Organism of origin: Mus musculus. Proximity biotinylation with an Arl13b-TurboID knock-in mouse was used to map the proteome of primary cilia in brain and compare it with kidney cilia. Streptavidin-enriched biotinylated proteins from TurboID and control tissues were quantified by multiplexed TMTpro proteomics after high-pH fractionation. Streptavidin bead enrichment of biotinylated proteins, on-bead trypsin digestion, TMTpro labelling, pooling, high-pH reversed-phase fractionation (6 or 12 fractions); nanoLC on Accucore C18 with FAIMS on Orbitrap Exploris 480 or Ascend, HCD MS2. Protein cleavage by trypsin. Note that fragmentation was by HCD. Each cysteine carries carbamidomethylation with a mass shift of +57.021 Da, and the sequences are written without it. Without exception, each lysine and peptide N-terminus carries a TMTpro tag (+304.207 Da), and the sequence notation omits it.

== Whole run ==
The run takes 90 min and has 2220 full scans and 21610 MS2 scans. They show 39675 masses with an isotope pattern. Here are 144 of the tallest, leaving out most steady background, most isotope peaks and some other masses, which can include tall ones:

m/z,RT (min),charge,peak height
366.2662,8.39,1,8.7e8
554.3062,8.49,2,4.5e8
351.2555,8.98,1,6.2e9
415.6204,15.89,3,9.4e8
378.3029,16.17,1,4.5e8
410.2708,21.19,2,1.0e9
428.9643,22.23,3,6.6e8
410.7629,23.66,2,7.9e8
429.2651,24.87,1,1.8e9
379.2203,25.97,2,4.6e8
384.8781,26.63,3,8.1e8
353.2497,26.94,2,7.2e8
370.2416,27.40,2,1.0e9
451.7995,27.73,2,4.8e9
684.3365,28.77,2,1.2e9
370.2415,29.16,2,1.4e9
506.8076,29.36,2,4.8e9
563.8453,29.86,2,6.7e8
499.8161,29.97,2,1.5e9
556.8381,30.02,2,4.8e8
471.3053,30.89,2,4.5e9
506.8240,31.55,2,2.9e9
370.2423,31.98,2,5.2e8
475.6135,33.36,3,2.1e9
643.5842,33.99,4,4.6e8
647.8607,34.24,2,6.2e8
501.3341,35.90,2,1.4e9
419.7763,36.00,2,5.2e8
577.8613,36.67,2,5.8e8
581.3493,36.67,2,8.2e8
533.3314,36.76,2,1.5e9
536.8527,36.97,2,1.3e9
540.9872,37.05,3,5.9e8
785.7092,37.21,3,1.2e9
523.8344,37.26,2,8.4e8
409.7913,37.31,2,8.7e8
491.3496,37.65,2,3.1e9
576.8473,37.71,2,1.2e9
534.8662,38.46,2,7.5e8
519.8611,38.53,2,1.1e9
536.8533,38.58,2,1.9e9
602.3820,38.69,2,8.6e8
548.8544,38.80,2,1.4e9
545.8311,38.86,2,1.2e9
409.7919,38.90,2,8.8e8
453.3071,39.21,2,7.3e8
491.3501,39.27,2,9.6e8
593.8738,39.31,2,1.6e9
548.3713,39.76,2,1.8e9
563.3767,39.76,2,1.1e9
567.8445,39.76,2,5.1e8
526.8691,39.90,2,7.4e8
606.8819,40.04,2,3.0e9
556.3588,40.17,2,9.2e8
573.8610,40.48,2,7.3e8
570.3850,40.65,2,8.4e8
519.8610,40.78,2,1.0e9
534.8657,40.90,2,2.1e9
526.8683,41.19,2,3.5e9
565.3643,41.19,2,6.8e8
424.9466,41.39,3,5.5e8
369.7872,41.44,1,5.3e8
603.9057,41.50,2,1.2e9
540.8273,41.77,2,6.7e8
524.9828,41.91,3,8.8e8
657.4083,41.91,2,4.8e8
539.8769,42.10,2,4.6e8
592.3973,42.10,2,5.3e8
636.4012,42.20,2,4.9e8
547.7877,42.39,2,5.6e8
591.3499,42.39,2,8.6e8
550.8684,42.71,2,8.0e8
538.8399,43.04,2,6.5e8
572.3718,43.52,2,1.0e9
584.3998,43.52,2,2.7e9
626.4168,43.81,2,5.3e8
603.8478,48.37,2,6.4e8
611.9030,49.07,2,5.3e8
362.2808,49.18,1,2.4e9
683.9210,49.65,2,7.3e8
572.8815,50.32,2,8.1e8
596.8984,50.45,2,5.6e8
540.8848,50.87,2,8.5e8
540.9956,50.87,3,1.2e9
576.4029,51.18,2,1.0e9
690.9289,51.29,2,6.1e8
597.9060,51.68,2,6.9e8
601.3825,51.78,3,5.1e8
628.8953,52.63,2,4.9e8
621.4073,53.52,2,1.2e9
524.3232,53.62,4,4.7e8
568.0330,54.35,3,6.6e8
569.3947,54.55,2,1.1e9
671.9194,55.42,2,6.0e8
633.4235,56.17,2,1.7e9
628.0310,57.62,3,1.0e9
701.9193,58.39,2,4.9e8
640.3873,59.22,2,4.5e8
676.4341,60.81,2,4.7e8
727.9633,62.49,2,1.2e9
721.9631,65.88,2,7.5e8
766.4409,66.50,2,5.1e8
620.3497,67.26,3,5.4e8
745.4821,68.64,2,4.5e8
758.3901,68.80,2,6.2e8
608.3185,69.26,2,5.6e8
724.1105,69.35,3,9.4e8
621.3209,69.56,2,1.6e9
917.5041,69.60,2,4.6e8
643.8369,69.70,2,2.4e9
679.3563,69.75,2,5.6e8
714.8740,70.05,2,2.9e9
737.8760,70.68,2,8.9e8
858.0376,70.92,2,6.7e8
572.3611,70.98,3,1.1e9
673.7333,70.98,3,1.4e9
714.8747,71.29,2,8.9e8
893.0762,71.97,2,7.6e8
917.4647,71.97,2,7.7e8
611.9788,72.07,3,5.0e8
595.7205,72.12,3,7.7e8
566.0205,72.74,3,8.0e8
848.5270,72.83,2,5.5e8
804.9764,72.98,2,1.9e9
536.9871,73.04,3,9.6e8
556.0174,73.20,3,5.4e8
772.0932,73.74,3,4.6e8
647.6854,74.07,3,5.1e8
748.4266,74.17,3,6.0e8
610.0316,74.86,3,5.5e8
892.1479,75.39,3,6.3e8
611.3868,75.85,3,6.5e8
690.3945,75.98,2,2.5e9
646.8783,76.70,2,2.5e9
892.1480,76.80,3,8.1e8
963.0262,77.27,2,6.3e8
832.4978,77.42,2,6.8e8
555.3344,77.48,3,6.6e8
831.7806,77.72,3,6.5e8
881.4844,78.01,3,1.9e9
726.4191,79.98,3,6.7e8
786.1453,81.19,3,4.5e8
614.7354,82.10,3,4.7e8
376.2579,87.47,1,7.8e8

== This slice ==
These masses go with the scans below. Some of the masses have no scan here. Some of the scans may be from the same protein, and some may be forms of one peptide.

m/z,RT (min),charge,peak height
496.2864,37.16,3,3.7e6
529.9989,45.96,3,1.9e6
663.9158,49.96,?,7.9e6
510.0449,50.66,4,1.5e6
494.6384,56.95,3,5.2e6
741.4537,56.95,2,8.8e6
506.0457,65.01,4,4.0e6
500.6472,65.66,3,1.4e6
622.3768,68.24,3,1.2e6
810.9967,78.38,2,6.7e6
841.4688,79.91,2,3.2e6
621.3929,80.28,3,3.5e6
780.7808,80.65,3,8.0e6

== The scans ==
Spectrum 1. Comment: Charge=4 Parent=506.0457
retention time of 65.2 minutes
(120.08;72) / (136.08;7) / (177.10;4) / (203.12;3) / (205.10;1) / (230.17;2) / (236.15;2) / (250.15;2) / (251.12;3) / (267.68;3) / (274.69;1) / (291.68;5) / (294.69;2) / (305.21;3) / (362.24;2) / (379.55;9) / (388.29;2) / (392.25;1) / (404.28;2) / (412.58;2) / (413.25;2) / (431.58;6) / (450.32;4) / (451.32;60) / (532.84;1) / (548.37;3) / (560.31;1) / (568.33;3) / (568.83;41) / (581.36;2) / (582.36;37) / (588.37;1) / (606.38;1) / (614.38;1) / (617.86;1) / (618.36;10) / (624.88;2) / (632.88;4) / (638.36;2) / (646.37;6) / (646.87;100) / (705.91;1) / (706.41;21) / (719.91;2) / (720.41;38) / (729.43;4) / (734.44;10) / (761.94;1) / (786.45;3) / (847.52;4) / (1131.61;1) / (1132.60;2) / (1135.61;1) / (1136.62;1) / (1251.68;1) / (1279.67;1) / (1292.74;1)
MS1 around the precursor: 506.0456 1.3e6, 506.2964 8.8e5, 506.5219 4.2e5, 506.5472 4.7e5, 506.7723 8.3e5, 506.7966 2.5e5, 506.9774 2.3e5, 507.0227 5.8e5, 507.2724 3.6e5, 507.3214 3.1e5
Best candidate: GHGLRPVDVGFMK (0.99)
What each peak is: 120.08 immonium F | 177.10 int. GF-28 | 205.10 int. GF | 250.15 b2^2 | 291.68 y2^2 | 305.21 intact tag | 362.24 b1 | 379.55 b8^3 | 412.58 b9^3 | 413.25 b5^2 | 431.58 b10^3 | 451.32 y1 | 560.31 b8-17^2 | 568.83 b8^2 | 582.36 y2 | 618.36 b9^2 | 638.36 b10-17^2 | 646.87 b10^2 | 720.41 b11^2 | 729.43 y3 | 761.94 y11^2 | 786.45 y4 | 1292.74 b10

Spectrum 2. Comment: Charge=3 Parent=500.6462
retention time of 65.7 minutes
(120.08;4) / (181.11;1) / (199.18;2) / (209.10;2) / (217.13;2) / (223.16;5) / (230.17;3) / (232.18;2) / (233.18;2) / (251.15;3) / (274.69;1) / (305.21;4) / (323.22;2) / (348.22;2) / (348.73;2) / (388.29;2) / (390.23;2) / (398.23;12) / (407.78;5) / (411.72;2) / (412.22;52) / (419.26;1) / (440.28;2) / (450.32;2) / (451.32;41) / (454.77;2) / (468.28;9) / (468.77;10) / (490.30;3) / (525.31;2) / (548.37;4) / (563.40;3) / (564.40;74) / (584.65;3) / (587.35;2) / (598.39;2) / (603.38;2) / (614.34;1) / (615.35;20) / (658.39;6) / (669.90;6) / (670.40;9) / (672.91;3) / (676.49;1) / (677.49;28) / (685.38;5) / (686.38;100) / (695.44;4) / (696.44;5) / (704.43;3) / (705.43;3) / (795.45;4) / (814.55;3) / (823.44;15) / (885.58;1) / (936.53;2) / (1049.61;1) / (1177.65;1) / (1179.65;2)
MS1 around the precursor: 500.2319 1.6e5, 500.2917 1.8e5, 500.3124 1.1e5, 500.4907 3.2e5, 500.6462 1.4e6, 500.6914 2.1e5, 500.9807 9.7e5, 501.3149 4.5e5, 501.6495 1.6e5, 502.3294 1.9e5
Best candidate: YFAHIIK (0.99)
What each peak is: 120.08 immonium F | 181.11 int. AH-28 | 209.10 int. AH | 223.16 int. HI-28 | 251.15 int. HI | 305.21 intact tag | 407.78 y4^2 | 412.22 b4^2 | 440.28 a1 | 451.32 y1 | 468.28 b1 | 468.77 b5^2 | 525.31 b6^2 | 564.40 y2 | 587.35 a2 | 615.35 b2 | 658.39 a3 | 677.49 y3 | 686.38 b3 | 795.45 a4 | 814.55 y4 | 823.44 b4 | 885.58 y5 | 936.53 b5 | 1049.61 b6

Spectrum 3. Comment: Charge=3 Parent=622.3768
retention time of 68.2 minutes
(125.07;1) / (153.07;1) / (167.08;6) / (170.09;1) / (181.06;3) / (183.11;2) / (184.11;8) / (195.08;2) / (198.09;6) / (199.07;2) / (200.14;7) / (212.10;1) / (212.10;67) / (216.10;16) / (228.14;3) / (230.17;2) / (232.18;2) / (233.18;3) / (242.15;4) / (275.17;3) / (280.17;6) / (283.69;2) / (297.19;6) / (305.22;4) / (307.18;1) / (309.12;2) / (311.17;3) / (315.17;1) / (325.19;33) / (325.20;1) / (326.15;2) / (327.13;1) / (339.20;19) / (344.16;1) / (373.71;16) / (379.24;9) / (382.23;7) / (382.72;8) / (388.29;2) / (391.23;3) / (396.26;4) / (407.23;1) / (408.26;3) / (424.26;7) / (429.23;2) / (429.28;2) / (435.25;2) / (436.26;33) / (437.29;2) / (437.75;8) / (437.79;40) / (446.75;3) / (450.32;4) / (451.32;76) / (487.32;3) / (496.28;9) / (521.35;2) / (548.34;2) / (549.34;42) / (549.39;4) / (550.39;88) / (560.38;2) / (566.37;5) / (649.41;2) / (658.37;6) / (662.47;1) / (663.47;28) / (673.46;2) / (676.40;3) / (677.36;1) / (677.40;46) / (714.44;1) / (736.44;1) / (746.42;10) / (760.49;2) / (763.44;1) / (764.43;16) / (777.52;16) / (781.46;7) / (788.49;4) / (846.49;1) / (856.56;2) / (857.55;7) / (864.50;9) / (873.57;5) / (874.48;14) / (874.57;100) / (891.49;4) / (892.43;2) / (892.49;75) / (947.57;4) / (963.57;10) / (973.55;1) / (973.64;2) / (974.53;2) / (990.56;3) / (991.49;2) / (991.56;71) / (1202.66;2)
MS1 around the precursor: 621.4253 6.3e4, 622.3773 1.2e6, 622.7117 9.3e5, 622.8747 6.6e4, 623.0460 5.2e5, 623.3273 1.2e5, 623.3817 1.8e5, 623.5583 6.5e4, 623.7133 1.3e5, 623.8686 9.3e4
Best candidate: MLQSQVPNIVK (0.99)
What each peak is: 184.11 int. PN-28 | 198.09 int. QS-18 | 200.14 int. QV-28 | 212.10 int. PN | 216.10 int. QS | 228.14 int. QV | 242.15 int. LQ | 305.22 intact tag | 311.17 int. VPN | 315.17 int. SQV | 325.19 int. QVP | 326.15 int. QSQ-18 | 344.16 int. QSQ | 408.26 a1 | 424.26 int. VPNI | 429.28 y5-17^2 | 436.26 b1 | 437.79 y5^2 | 451.32 y1 | 487.32 y6^2 | 521.35 a2 | 549.34 b2 | 550.39 y2 | 649.41 a3 | 663.47 y3 | 677.40 b3 | 736.44 a4 | 746.42 b4-18 | 760.49 y4-17 | 764.43 b4 | 777.52 y4 | 857.55 y5-17 | 864.50 a5 | 874.48 b5-18 | 874.57 y5 | 892.49 b5 | 963.57 a6 | 973.55 b6-18 | 973.64 y6 | 974.53 b6-17 | 991.56 b6 | 1202.66 b8

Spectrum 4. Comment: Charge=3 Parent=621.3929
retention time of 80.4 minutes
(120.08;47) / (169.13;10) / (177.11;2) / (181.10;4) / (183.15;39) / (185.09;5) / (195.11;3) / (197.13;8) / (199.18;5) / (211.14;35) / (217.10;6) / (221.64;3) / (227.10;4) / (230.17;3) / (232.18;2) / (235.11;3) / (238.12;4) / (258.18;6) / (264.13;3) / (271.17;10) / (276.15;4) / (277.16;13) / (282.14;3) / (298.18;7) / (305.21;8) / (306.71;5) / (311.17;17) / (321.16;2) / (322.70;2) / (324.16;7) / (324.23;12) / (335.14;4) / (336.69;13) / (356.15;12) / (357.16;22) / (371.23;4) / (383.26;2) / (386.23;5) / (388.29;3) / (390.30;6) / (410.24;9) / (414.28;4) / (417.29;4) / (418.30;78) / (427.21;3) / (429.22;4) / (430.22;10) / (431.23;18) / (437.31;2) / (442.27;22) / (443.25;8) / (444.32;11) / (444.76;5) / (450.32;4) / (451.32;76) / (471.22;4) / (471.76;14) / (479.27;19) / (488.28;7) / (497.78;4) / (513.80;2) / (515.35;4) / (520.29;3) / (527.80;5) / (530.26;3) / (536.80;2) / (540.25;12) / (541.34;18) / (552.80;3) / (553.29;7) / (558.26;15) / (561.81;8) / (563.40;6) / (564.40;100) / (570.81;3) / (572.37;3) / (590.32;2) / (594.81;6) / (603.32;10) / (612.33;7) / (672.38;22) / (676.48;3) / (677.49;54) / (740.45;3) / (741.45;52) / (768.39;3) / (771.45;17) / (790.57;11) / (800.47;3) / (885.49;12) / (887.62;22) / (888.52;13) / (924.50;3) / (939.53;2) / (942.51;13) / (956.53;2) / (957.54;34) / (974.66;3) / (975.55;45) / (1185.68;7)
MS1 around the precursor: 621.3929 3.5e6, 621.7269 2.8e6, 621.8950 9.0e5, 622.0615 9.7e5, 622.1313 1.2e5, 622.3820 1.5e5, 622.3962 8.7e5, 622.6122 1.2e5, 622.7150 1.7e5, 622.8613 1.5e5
Best candidate: LPPEFSPLIIK (0.99)
What each peak is: 120.08 immonium F | 183.15 int. PL-28 | 185.09 int. SP | 195.11 int. PP | 211.14 int. PL | 217.10 int. FS-18 | 227.10 int. PE | 235.11 int. FS | 298.18 int. SPL | 305.21 intact tag | 324.16 int. PPE | 324.23 int. PLI | 390.30 a1 | 418.30 b1 | 437.31 int. PLII | 444.32 y5^2 | 451.32 y1 | 471.22 int. PPEF | 515.35 b2 | 558.26 int. PPEFS | 564.40 y2 | 677.49 y3 | 741.45 b4 | 790.57 y4 | 887.62 y5 | 888.52 b5 | 957.54 b6-18 | 974.66 y6 | 975.55 b6 | 1185.68 b8

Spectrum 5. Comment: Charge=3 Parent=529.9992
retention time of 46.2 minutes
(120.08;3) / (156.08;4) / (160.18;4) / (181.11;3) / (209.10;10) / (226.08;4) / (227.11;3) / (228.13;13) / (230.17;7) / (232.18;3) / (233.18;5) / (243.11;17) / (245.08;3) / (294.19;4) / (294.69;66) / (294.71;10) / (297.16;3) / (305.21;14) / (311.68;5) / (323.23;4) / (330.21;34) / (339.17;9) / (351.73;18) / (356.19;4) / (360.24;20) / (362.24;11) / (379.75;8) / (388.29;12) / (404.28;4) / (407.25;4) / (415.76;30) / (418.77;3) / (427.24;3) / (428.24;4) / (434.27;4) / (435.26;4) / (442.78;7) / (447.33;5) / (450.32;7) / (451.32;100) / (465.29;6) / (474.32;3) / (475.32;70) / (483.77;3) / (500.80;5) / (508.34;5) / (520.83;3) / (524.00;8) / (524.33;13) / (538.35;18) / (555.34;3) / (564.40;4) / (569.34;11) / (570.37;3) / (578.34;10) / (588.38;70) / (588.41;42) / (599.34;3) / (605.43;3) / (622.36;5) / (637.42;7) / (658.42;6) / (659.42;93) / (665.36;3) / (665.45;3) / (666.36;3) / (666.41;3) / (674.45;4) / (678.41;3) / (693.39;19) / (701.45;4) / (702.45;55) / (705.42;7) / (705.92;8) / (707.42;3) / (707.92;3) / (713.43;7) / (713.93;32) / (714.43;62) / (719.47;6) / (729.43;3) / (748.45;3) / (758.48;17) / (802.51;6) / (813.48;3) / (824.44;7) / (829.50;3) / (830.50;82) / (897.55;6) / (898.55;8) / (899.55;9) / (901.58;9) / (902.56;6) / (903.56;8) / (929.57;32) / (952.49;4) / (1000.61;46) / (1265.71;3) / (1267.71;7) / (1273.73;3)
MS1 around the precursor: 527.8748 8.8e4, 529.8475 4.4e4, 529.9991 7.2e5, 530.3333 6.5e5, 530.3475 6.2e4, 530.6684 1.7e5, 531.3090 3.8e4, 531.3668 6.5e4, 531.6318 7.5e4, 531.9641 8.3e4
Best candidate: GILNQVAHK (0.99)
What each peak is: 181.11 int. AH-28 | 209.10 int. AH | 228.13 int. LN | 243.11 int. NQ | 294.69 y2^2 | 305.21 intact tag | 330.21 y3^2 | 356.19 int. LNQ | 362.24 b1 | 379.75 y4^2 | 435.26 y5-17^2 | 447.33 a2 | 451.32 y1 | 475.32 b2 | 500.80 y6^2 | 524.00 precursor-18^3 | 524.33 precursor-17^3 | 569.34 b8^2 | 570.37 y2-18 | 588.38 y2 | 588.41 b3 | 659.42 y3 | 674.45 a4 | 702.45 b4 | 758.48 y4 | 802.51 a5 | 813.48 b5-17 | 830.50 b5 | 901.58 a6 | 929.57 b6 | 1000.61 b7

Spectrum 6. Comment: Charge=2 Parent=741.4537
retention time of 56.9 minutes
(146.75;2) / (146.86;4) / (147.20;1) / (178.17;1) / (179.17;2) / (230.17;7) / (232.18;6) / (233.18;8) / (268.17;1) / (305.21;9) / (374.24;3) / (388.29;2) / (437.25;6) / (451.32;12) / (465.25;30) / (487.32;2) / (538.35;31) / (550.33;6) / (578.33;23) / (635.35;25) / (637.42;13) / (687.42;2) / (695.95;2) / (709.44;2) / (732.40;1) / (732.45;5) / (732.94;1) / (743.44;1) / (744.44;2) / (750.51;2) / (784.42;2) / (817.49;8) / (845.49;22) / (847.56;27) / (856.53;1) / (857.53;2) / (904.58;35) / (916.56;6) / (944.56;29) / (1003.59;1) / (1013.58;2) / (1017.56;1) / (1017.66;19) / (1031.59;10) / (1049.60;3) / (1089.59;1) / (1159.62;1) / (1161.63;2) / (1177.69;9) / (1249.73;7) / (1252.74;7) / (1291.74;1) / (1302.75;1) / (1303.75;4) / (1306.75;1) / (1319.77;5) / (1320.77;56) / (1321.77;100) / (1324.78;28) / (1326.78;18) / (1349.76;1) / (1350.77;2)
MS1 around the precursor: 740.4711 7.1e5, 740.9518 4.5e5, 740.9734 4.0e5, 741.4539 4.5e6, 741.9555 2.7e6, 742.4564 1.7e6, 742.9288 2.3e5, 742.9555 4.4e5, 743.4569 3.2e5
Best candidate: CLGPLVSK (0.99)
What each peak is: 268.17 int. LGP | 305.21 intact tag | 437.25 a1 | 451.32 y1 | 465.25 b1 | 538.35 y2 | 550.33 a2 | 578.33 b2 | 635.35 b3 | 637.42 y3 | 732.40 b4 | 732.45 precursor-18^2 | 732.94 precursor-17^2 | 750.51 y4 | 817.49 a5 | 845.49 b5 | 847.56 y5 | 904.58 y6 | 916.56 a6 | 944.56 b6 | 1003.59 a7 | 1013.58 b7-18 | 1017.66 y7 | 1031.59 b7

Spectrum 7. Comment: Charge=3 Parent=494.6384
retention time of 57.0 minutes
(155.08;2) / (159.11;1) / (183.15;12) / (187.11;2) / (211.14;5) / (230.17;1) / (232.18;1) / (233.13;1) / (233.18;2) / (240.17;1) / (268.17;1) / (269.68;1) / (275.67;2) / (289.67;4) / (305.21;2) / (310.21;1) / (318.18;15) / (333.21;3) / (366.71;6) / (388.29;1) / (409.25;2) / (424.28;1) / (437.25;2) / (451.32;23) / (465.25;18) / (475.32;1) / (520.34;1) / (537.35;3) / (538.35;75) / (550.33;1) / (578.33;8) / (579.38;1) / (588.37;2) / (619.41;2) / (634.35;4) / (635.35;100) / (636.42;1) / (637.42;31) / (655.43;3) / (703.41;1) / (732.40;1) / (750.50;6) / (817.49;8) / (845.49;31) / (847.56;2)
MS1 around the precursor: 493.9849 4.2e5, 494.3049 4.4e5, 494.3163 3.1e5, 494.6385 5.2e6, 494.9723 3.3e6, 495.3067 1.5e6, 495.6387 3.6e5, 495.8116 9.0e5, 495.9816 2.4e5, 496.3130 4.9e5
The same neutral mass as scan 6, at another charge and at about the same time. The peaks in common include scan 6's b3, b4, b5, y1, y2, y3, y4 and y5.
Best candidate: CLGPLVSK (0.99)
What each peak is: 155.08 int. GP | 159.11 int. VS-28 | 183.15 int. PL-28 | 187.11 int. VS | 211.14 int. PL | 268.17 int. LGP | 269.68 y2^2 | 305.21 intact tag | 310.21 y3-18^2 | 424.28 y5^2 | 437.25 a1 | 451.32 y1 | 465.25 b1 | 520.34 y2-18 | 538.35 y2 | 550.33 a2 | 578.33 b2 | 619.41 y3-18 | 635.35 b3 | 637.42 y3 | 732.40 b4 | 750.50 y4 | 817.49 a5 | 845.49 b5 | 847.56 y5

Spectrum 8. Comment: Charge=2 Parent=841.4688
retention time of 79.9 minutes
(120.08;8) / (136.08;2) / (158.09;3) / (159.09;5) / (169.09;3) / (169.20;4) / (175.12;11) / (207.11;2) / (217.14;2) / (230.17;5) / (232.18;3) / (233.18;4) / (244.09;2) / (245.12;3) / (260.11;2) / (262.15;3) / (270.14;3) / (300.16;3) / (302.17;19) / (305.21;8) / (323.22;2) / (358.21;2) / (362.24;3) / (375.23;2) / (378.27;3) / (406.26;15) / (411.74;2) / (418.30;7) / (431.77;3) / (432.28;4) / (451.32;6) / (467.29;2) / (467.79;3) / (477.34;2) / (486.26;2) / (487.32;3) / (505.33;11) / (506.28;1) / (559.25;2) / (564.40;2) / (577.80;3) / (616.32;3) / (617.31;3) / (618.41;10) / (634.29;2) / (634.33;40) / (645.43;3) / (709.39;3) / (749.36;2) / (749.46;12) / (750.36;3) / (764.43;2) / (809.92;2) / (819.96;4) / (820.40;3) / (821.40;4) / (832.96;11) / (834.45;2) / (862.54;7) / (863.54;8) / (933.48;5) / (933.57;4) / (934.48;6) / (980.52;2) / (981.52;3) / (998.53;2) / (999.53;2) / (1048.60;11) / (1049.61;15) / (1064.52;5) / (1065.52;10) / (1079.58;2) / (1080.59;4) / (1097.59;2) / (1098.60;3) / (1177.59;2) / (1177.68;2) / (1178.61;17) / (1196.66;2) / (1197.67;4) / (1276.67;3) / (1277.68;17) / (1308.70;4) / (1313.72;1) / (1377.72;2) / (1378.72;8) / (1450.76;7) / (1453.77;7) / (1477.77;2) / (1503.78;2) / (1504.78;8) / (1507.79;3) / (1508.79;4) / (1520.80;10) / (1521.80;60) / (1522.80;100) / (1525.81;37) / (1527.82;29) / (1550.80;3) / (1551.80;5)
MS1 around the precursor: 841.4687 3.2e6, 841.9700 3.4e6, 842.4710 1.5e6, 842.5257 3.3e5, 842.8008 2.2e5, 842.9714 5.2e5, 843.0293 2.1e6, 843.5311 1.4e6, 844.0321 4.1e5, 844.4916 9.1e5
Best candidate: TVLMLADQMISR (0.99)
What each peak is: 158.09 y1-17 | 175.12 y1 | 245.12 y2-17 | 262.15 y2 | 300.16 int. LAD | 305.21 intact tag | 358.21 y3-17 | 375.23 y3 | 378.27 a1 | 406.26 b1 | 477.34 a2 | 487.32 b2-18 | 505.33 b2 | 506.28 y4 | 616.32 y5-18 | 617.31 y5-17 | 618.41 b3 | 634.33 y5 | 749.36 y6 | 749.46 b4 | 820.40 y7 | 862.54 b5 | 933.48 y8 | 933.57 b6 | 1048.60 b7 | 1064.52 y9 | 1276.67 y11

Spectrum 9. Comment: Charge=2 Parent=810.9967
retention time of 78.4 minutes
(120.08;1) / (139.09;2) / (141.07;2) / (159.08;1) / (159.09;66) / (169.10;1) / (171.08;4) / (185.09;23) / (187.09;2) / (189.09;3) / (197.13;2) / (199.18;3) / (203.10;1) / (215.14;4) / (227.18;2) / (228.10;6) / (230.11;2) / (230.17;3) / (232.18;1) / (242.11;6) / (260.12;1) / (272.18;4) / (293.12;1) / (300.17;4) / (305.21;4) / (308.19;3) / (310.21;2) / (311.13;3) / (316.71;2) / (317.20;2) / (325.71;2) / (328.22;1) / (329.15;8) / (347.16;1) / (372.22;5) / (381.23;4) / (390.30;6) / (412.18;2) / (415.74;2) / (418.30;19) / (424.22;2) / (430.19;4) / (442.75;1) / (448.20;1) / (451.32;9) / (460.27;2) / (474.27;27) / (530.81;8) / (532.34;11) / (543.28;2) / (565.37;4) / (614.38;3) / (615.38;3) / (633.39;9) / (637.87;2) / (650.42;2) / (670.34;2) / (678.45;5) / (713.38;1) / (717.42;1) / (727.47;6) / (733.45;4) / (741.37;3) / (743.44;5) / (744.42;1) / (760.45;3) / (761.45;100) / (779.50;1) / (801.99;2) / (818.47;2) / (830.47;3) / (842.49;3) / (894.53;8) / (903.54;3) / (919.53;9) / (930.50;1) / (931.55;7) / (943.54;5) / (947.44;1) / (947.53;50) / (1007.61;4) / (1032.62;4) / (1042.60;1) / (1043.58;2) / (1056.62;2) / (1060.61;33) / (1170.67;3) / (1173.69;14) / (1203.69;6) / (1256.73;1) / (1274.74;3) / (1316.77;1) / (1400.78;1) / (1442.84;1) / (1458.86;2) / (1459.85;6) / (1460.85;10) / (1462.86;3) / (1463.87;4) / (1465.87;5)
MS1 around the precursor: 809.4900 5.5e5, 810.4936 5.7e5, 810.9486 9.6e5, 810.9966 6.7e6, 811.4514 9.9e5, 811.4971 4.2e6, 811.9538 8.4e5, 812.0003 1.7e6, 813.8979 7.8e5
Best candidate: LFLTDLYK (0.90)
What each peak is: 120.08 immonium F | 305.21 intact tag | 390.30 a1 | 418.30 b1 | 451.32 y1 | 565.37 b2 | 614.38 y2 | 678.45 b3 | 727.47 y3 | 779.50 b4 | 801.99 precursor-18^2 | 842.49 y4 | 894.53 b5 | 943.54 y5 | 1007.61 b6 | 1056.62 y6 | 1170.67 b7 | 1203.69 y7

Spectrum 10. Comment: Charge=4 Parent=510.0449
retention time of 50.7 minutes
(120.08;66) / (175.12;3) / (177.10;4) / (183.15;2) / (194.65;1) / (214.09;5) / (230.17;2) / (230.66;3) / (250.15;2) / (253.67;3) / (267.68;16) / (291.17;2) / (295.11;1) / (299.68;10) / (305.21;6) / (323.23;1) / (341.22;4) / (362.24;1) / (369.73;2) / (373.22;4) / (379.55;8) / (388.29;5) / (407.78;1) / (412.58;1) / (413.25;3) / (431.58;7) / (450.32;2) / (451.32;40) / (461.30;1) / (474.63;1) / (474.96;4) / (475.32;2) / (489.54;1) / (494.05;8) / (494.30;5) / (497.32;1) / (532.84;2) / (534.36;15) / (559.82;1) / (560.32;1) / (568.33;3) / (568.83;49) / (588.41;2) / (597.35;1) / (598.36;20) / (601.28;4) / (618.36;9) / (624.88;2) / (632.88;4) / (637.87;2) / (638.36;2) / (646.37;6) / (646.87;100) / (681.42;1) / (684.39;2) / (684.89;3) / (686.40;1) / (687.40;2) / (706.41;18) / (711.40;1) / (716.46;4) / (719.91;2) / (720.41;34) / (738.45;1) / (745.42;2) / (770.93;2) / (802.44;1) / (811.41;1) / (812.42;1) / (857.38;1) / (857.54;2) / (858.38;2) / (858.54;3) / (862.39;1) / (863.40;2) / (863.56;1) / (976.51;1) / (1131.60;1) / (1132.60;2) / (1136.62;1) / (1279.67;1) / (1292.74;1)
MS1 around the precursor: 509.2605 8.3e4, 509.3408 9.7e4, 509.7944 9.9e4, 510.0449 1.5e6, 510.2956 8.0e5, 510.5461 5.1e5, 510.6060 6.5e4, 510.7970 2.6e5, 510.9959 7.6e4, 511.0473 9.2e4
Against scan 1, this peptide measures about 16.00 Da heavier. Shared peaks include scan 1's b8^3, b9^2, b9^3, b10, b10^2, b10^3, b11^2 and y1. Shifted by that mass, divided by the ion's charge: that scan's y2 to 598.36, y2^2 to 299.68, y3 to 745.42, y4 to 802.44.
Best candidate: GHGLRPVDVGFM(+15.99)K (0.99)
What each peak is: 120.08 immonium F | 250.15 b2^2 | 267.68 y2-64^2 | 291.17 y2-17^2 | 295.11 int. FM(+15.99) | 299.68 y2^2 | 305.21 intact tag | 341.22 b7^3 | 362.24 b1 | 373.22 y3^2 | 379.55 b8^3 | 412.58 b9^3 | 413.25 b5^2 | 431.58 b10^3 | 451.32 y1 | 494.05 precursor-64^4 | 494.30 precursor-64^4 13C | 534.36 y2-64 | 559.82 b8-18^2 | 560.32 b8-17^2 | 568.83 b8^2 | 598.36 y2 | 618.36 b9^2 | 637.87 b10-18^2 | 638.36 b10-17^2 | 646.87 b10^2 | 681.42 y3-64 | 684.89 y9^2 | 711.40 b11-18^2 | 720.41 b11^2 | 738.45 y4-64 | 745.42 y3 | 802.44 y4 | 1292.74 b10

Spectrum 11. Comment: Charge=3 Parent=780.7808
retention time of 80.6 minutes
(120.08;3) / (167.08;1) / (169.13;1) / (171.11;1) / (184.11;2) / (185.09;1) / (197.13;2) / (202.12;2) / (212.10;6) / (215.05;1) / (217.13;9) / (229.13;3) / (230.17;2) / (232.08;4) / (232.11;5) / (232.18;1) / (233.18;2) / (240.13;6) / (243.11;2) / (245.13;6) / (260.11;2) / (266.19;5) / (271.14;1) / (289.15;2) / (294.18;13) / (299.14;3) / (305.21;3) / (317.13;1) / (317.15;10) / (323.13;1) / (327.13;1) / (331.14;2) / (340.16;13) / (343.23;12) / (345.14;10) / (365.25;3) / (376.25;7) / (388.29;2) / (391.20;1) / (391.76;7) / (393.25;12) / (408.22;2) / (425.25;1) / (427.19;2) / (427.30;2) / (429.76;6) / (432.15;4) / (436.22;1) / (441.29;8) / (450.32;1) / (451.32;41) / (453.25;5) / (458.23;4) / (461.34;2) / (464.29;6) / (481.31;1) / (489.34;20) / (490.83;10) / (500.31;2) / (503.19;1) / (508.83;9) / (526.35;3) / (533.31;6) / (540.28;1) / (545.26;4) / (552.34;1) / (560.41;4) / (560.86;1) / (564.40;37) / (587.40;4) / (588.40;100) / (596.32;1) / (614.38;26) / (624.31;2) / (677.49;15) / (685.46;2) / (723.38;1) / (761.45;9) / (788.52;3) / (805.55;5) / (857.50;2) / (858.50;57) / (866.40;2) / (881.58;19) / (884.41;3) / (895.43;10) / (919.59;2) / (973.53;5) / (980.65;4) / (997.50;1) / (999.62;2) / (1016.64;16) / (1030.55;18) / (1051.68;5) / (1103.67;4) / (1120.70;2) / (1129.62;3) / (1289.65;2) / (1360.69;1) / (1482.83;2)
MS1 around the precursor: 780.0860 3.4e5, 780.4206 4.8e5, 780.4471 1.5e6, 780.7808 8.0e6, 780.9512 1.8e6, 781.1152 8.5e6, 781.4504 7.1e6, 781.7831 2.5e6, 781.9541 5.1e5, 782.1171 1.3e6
Best candidate: ALVPPVVACVGDPFYK (0.99)
What each peak is: 120.08 immonium F | 169.13 int. VP-28 | 171.11 int. VA | 197.13 int. VP | 217.13 int. PF-28 | 232.08 int. AC | 232.11 int. CV-28 | 245.13 int. PF | 260.11 int. CV | 294.18 int. VPP | 305.21 intact tag | 317.13 int. CVG | 331.14 int. VAC | 376.25 b1 | 393.25 int. VPPV | 429.76 y4^2 | 432.15 int. CVGD | 451.32 y1 | 461.34 a2 | 464.29 int. PPVVA | 489.34 b2 | 560.41 a3 | 588.40 b3 | 614.38 y2 | 624.31 int. PPVVAC | 685.46 b4 | 761.45 y3 | 858.50 y4 | 881.58 b6 | 973.53 y5 | 980.65 b7 | 1030.55 y6 | 1051.68 b8 | 1129.62 y7 | 1289.65 y8 | 1360.69 y9 | 1482.83 b12

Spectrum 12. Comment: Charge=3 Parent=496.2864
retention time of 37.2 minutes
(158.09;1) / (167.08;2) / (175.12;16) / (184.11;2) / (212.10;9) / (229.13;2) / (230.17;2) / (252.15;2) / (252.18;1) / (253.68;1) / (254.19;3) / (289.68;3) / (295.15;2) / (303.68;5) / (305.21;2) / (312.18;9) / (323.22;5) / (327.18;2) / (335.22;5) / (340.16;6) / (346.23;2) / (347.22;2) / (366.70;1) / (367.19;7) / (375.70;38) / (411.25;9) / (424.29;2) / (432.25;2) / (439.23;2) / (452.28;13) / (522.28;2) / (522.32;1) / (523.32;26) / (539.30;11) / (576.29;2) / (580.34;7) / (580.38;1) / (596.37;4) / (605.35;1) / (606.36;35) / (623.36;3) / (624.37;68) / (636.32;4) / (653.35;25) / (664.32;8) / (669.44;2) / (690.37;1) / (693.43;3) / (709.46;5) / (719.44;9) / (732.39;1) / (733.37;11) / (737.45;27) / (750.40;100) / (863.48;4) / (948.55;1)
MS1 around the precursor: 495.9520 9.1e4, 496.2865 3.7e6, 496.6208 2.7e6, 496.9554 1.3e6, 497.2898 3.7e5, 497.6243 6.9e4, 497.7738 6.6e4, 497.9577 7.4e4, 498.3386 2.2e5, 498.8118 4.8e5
Best candidate: FATLPNQVHR (0.99)
What each peak is: 158.09 y1-17 | 175.12 y1 | 184.11 int. PN-28 | 212.10 int. PN | 295.15 y2-17 | 305.21 intact tag | 312.18 y2 | 327.18 y5^2 | 340.16 int. PNQ | 367.19 y6-17^2 | 375.70 y6^2 | 411.25 y3 | 424.29 a1 | 432.25 y7^2 | 439.23 int. PNQV | 452.28 b1 | 522.28 y4-17 | 523.32 b2 | 539.30 y4 | 576.29 int. PNQVH | 596.37 a3 | 606.36 b3-18 | 624.37 b3 | 636.32 y5-17 | 653.35 y5 | 709.46 a4 | 719.44 b4-18 | 733.37 y6-17 | 737.45 b4 | 750.40 y6 | 863.48 y7 | 948.55 b6

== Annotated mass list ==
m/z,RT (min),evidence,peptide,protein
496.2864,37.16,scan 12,FATLPNQVHR,Septin5 (or a close relative)
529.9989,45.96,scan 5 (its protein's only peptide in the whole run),GILNQVAHK,Mrpl16 (rests on one peptide)
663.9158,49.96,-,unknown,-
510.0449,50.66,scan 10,GHGLRPVDVGFM(+15.99)K,Septin5
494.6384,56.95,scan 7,CLGPLVSK,Cand1
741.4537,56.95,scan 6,CLGPLVSK,Cand1
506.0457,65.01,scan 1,GHGLRPVDVGFMK,Septin5
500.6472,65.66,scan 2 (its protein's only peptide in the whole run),YFAHIIK,Ampd2 (rests on one peptide)
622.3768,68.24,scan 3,MLQSQVPNIVK,Cand1
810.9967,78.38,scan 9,LFLTDLYK,Septin5
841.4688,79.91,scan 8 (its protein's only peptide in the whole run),TVLMLADQMISR,Csnk1a1 (rests on one peptide)
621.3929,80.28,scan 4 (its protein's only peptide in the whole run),LPPEFSPLIIK,FAM120A (rests on one peptide)
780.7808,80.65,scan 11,ALVPPVVACVGDPFYK,Cand1

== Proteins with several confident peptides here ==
- Scans 1, 9, 10 and 12: 3 peptides of Septin-5 (Septin5, Q9Z2Q6). These scans cover residues 27-36, 64-71 and 164-176 of its 369 residues. 1 of the peptides could also come from a close relative.
- Scans 3, 6, 7 and 11: 3 peptides of Cullin-associated NEDD8-dissociated protein 1 (Cand1, Q6ZQ38). These scans cover residues 71-78, 427-437 and 519-534 of its 1230 residues.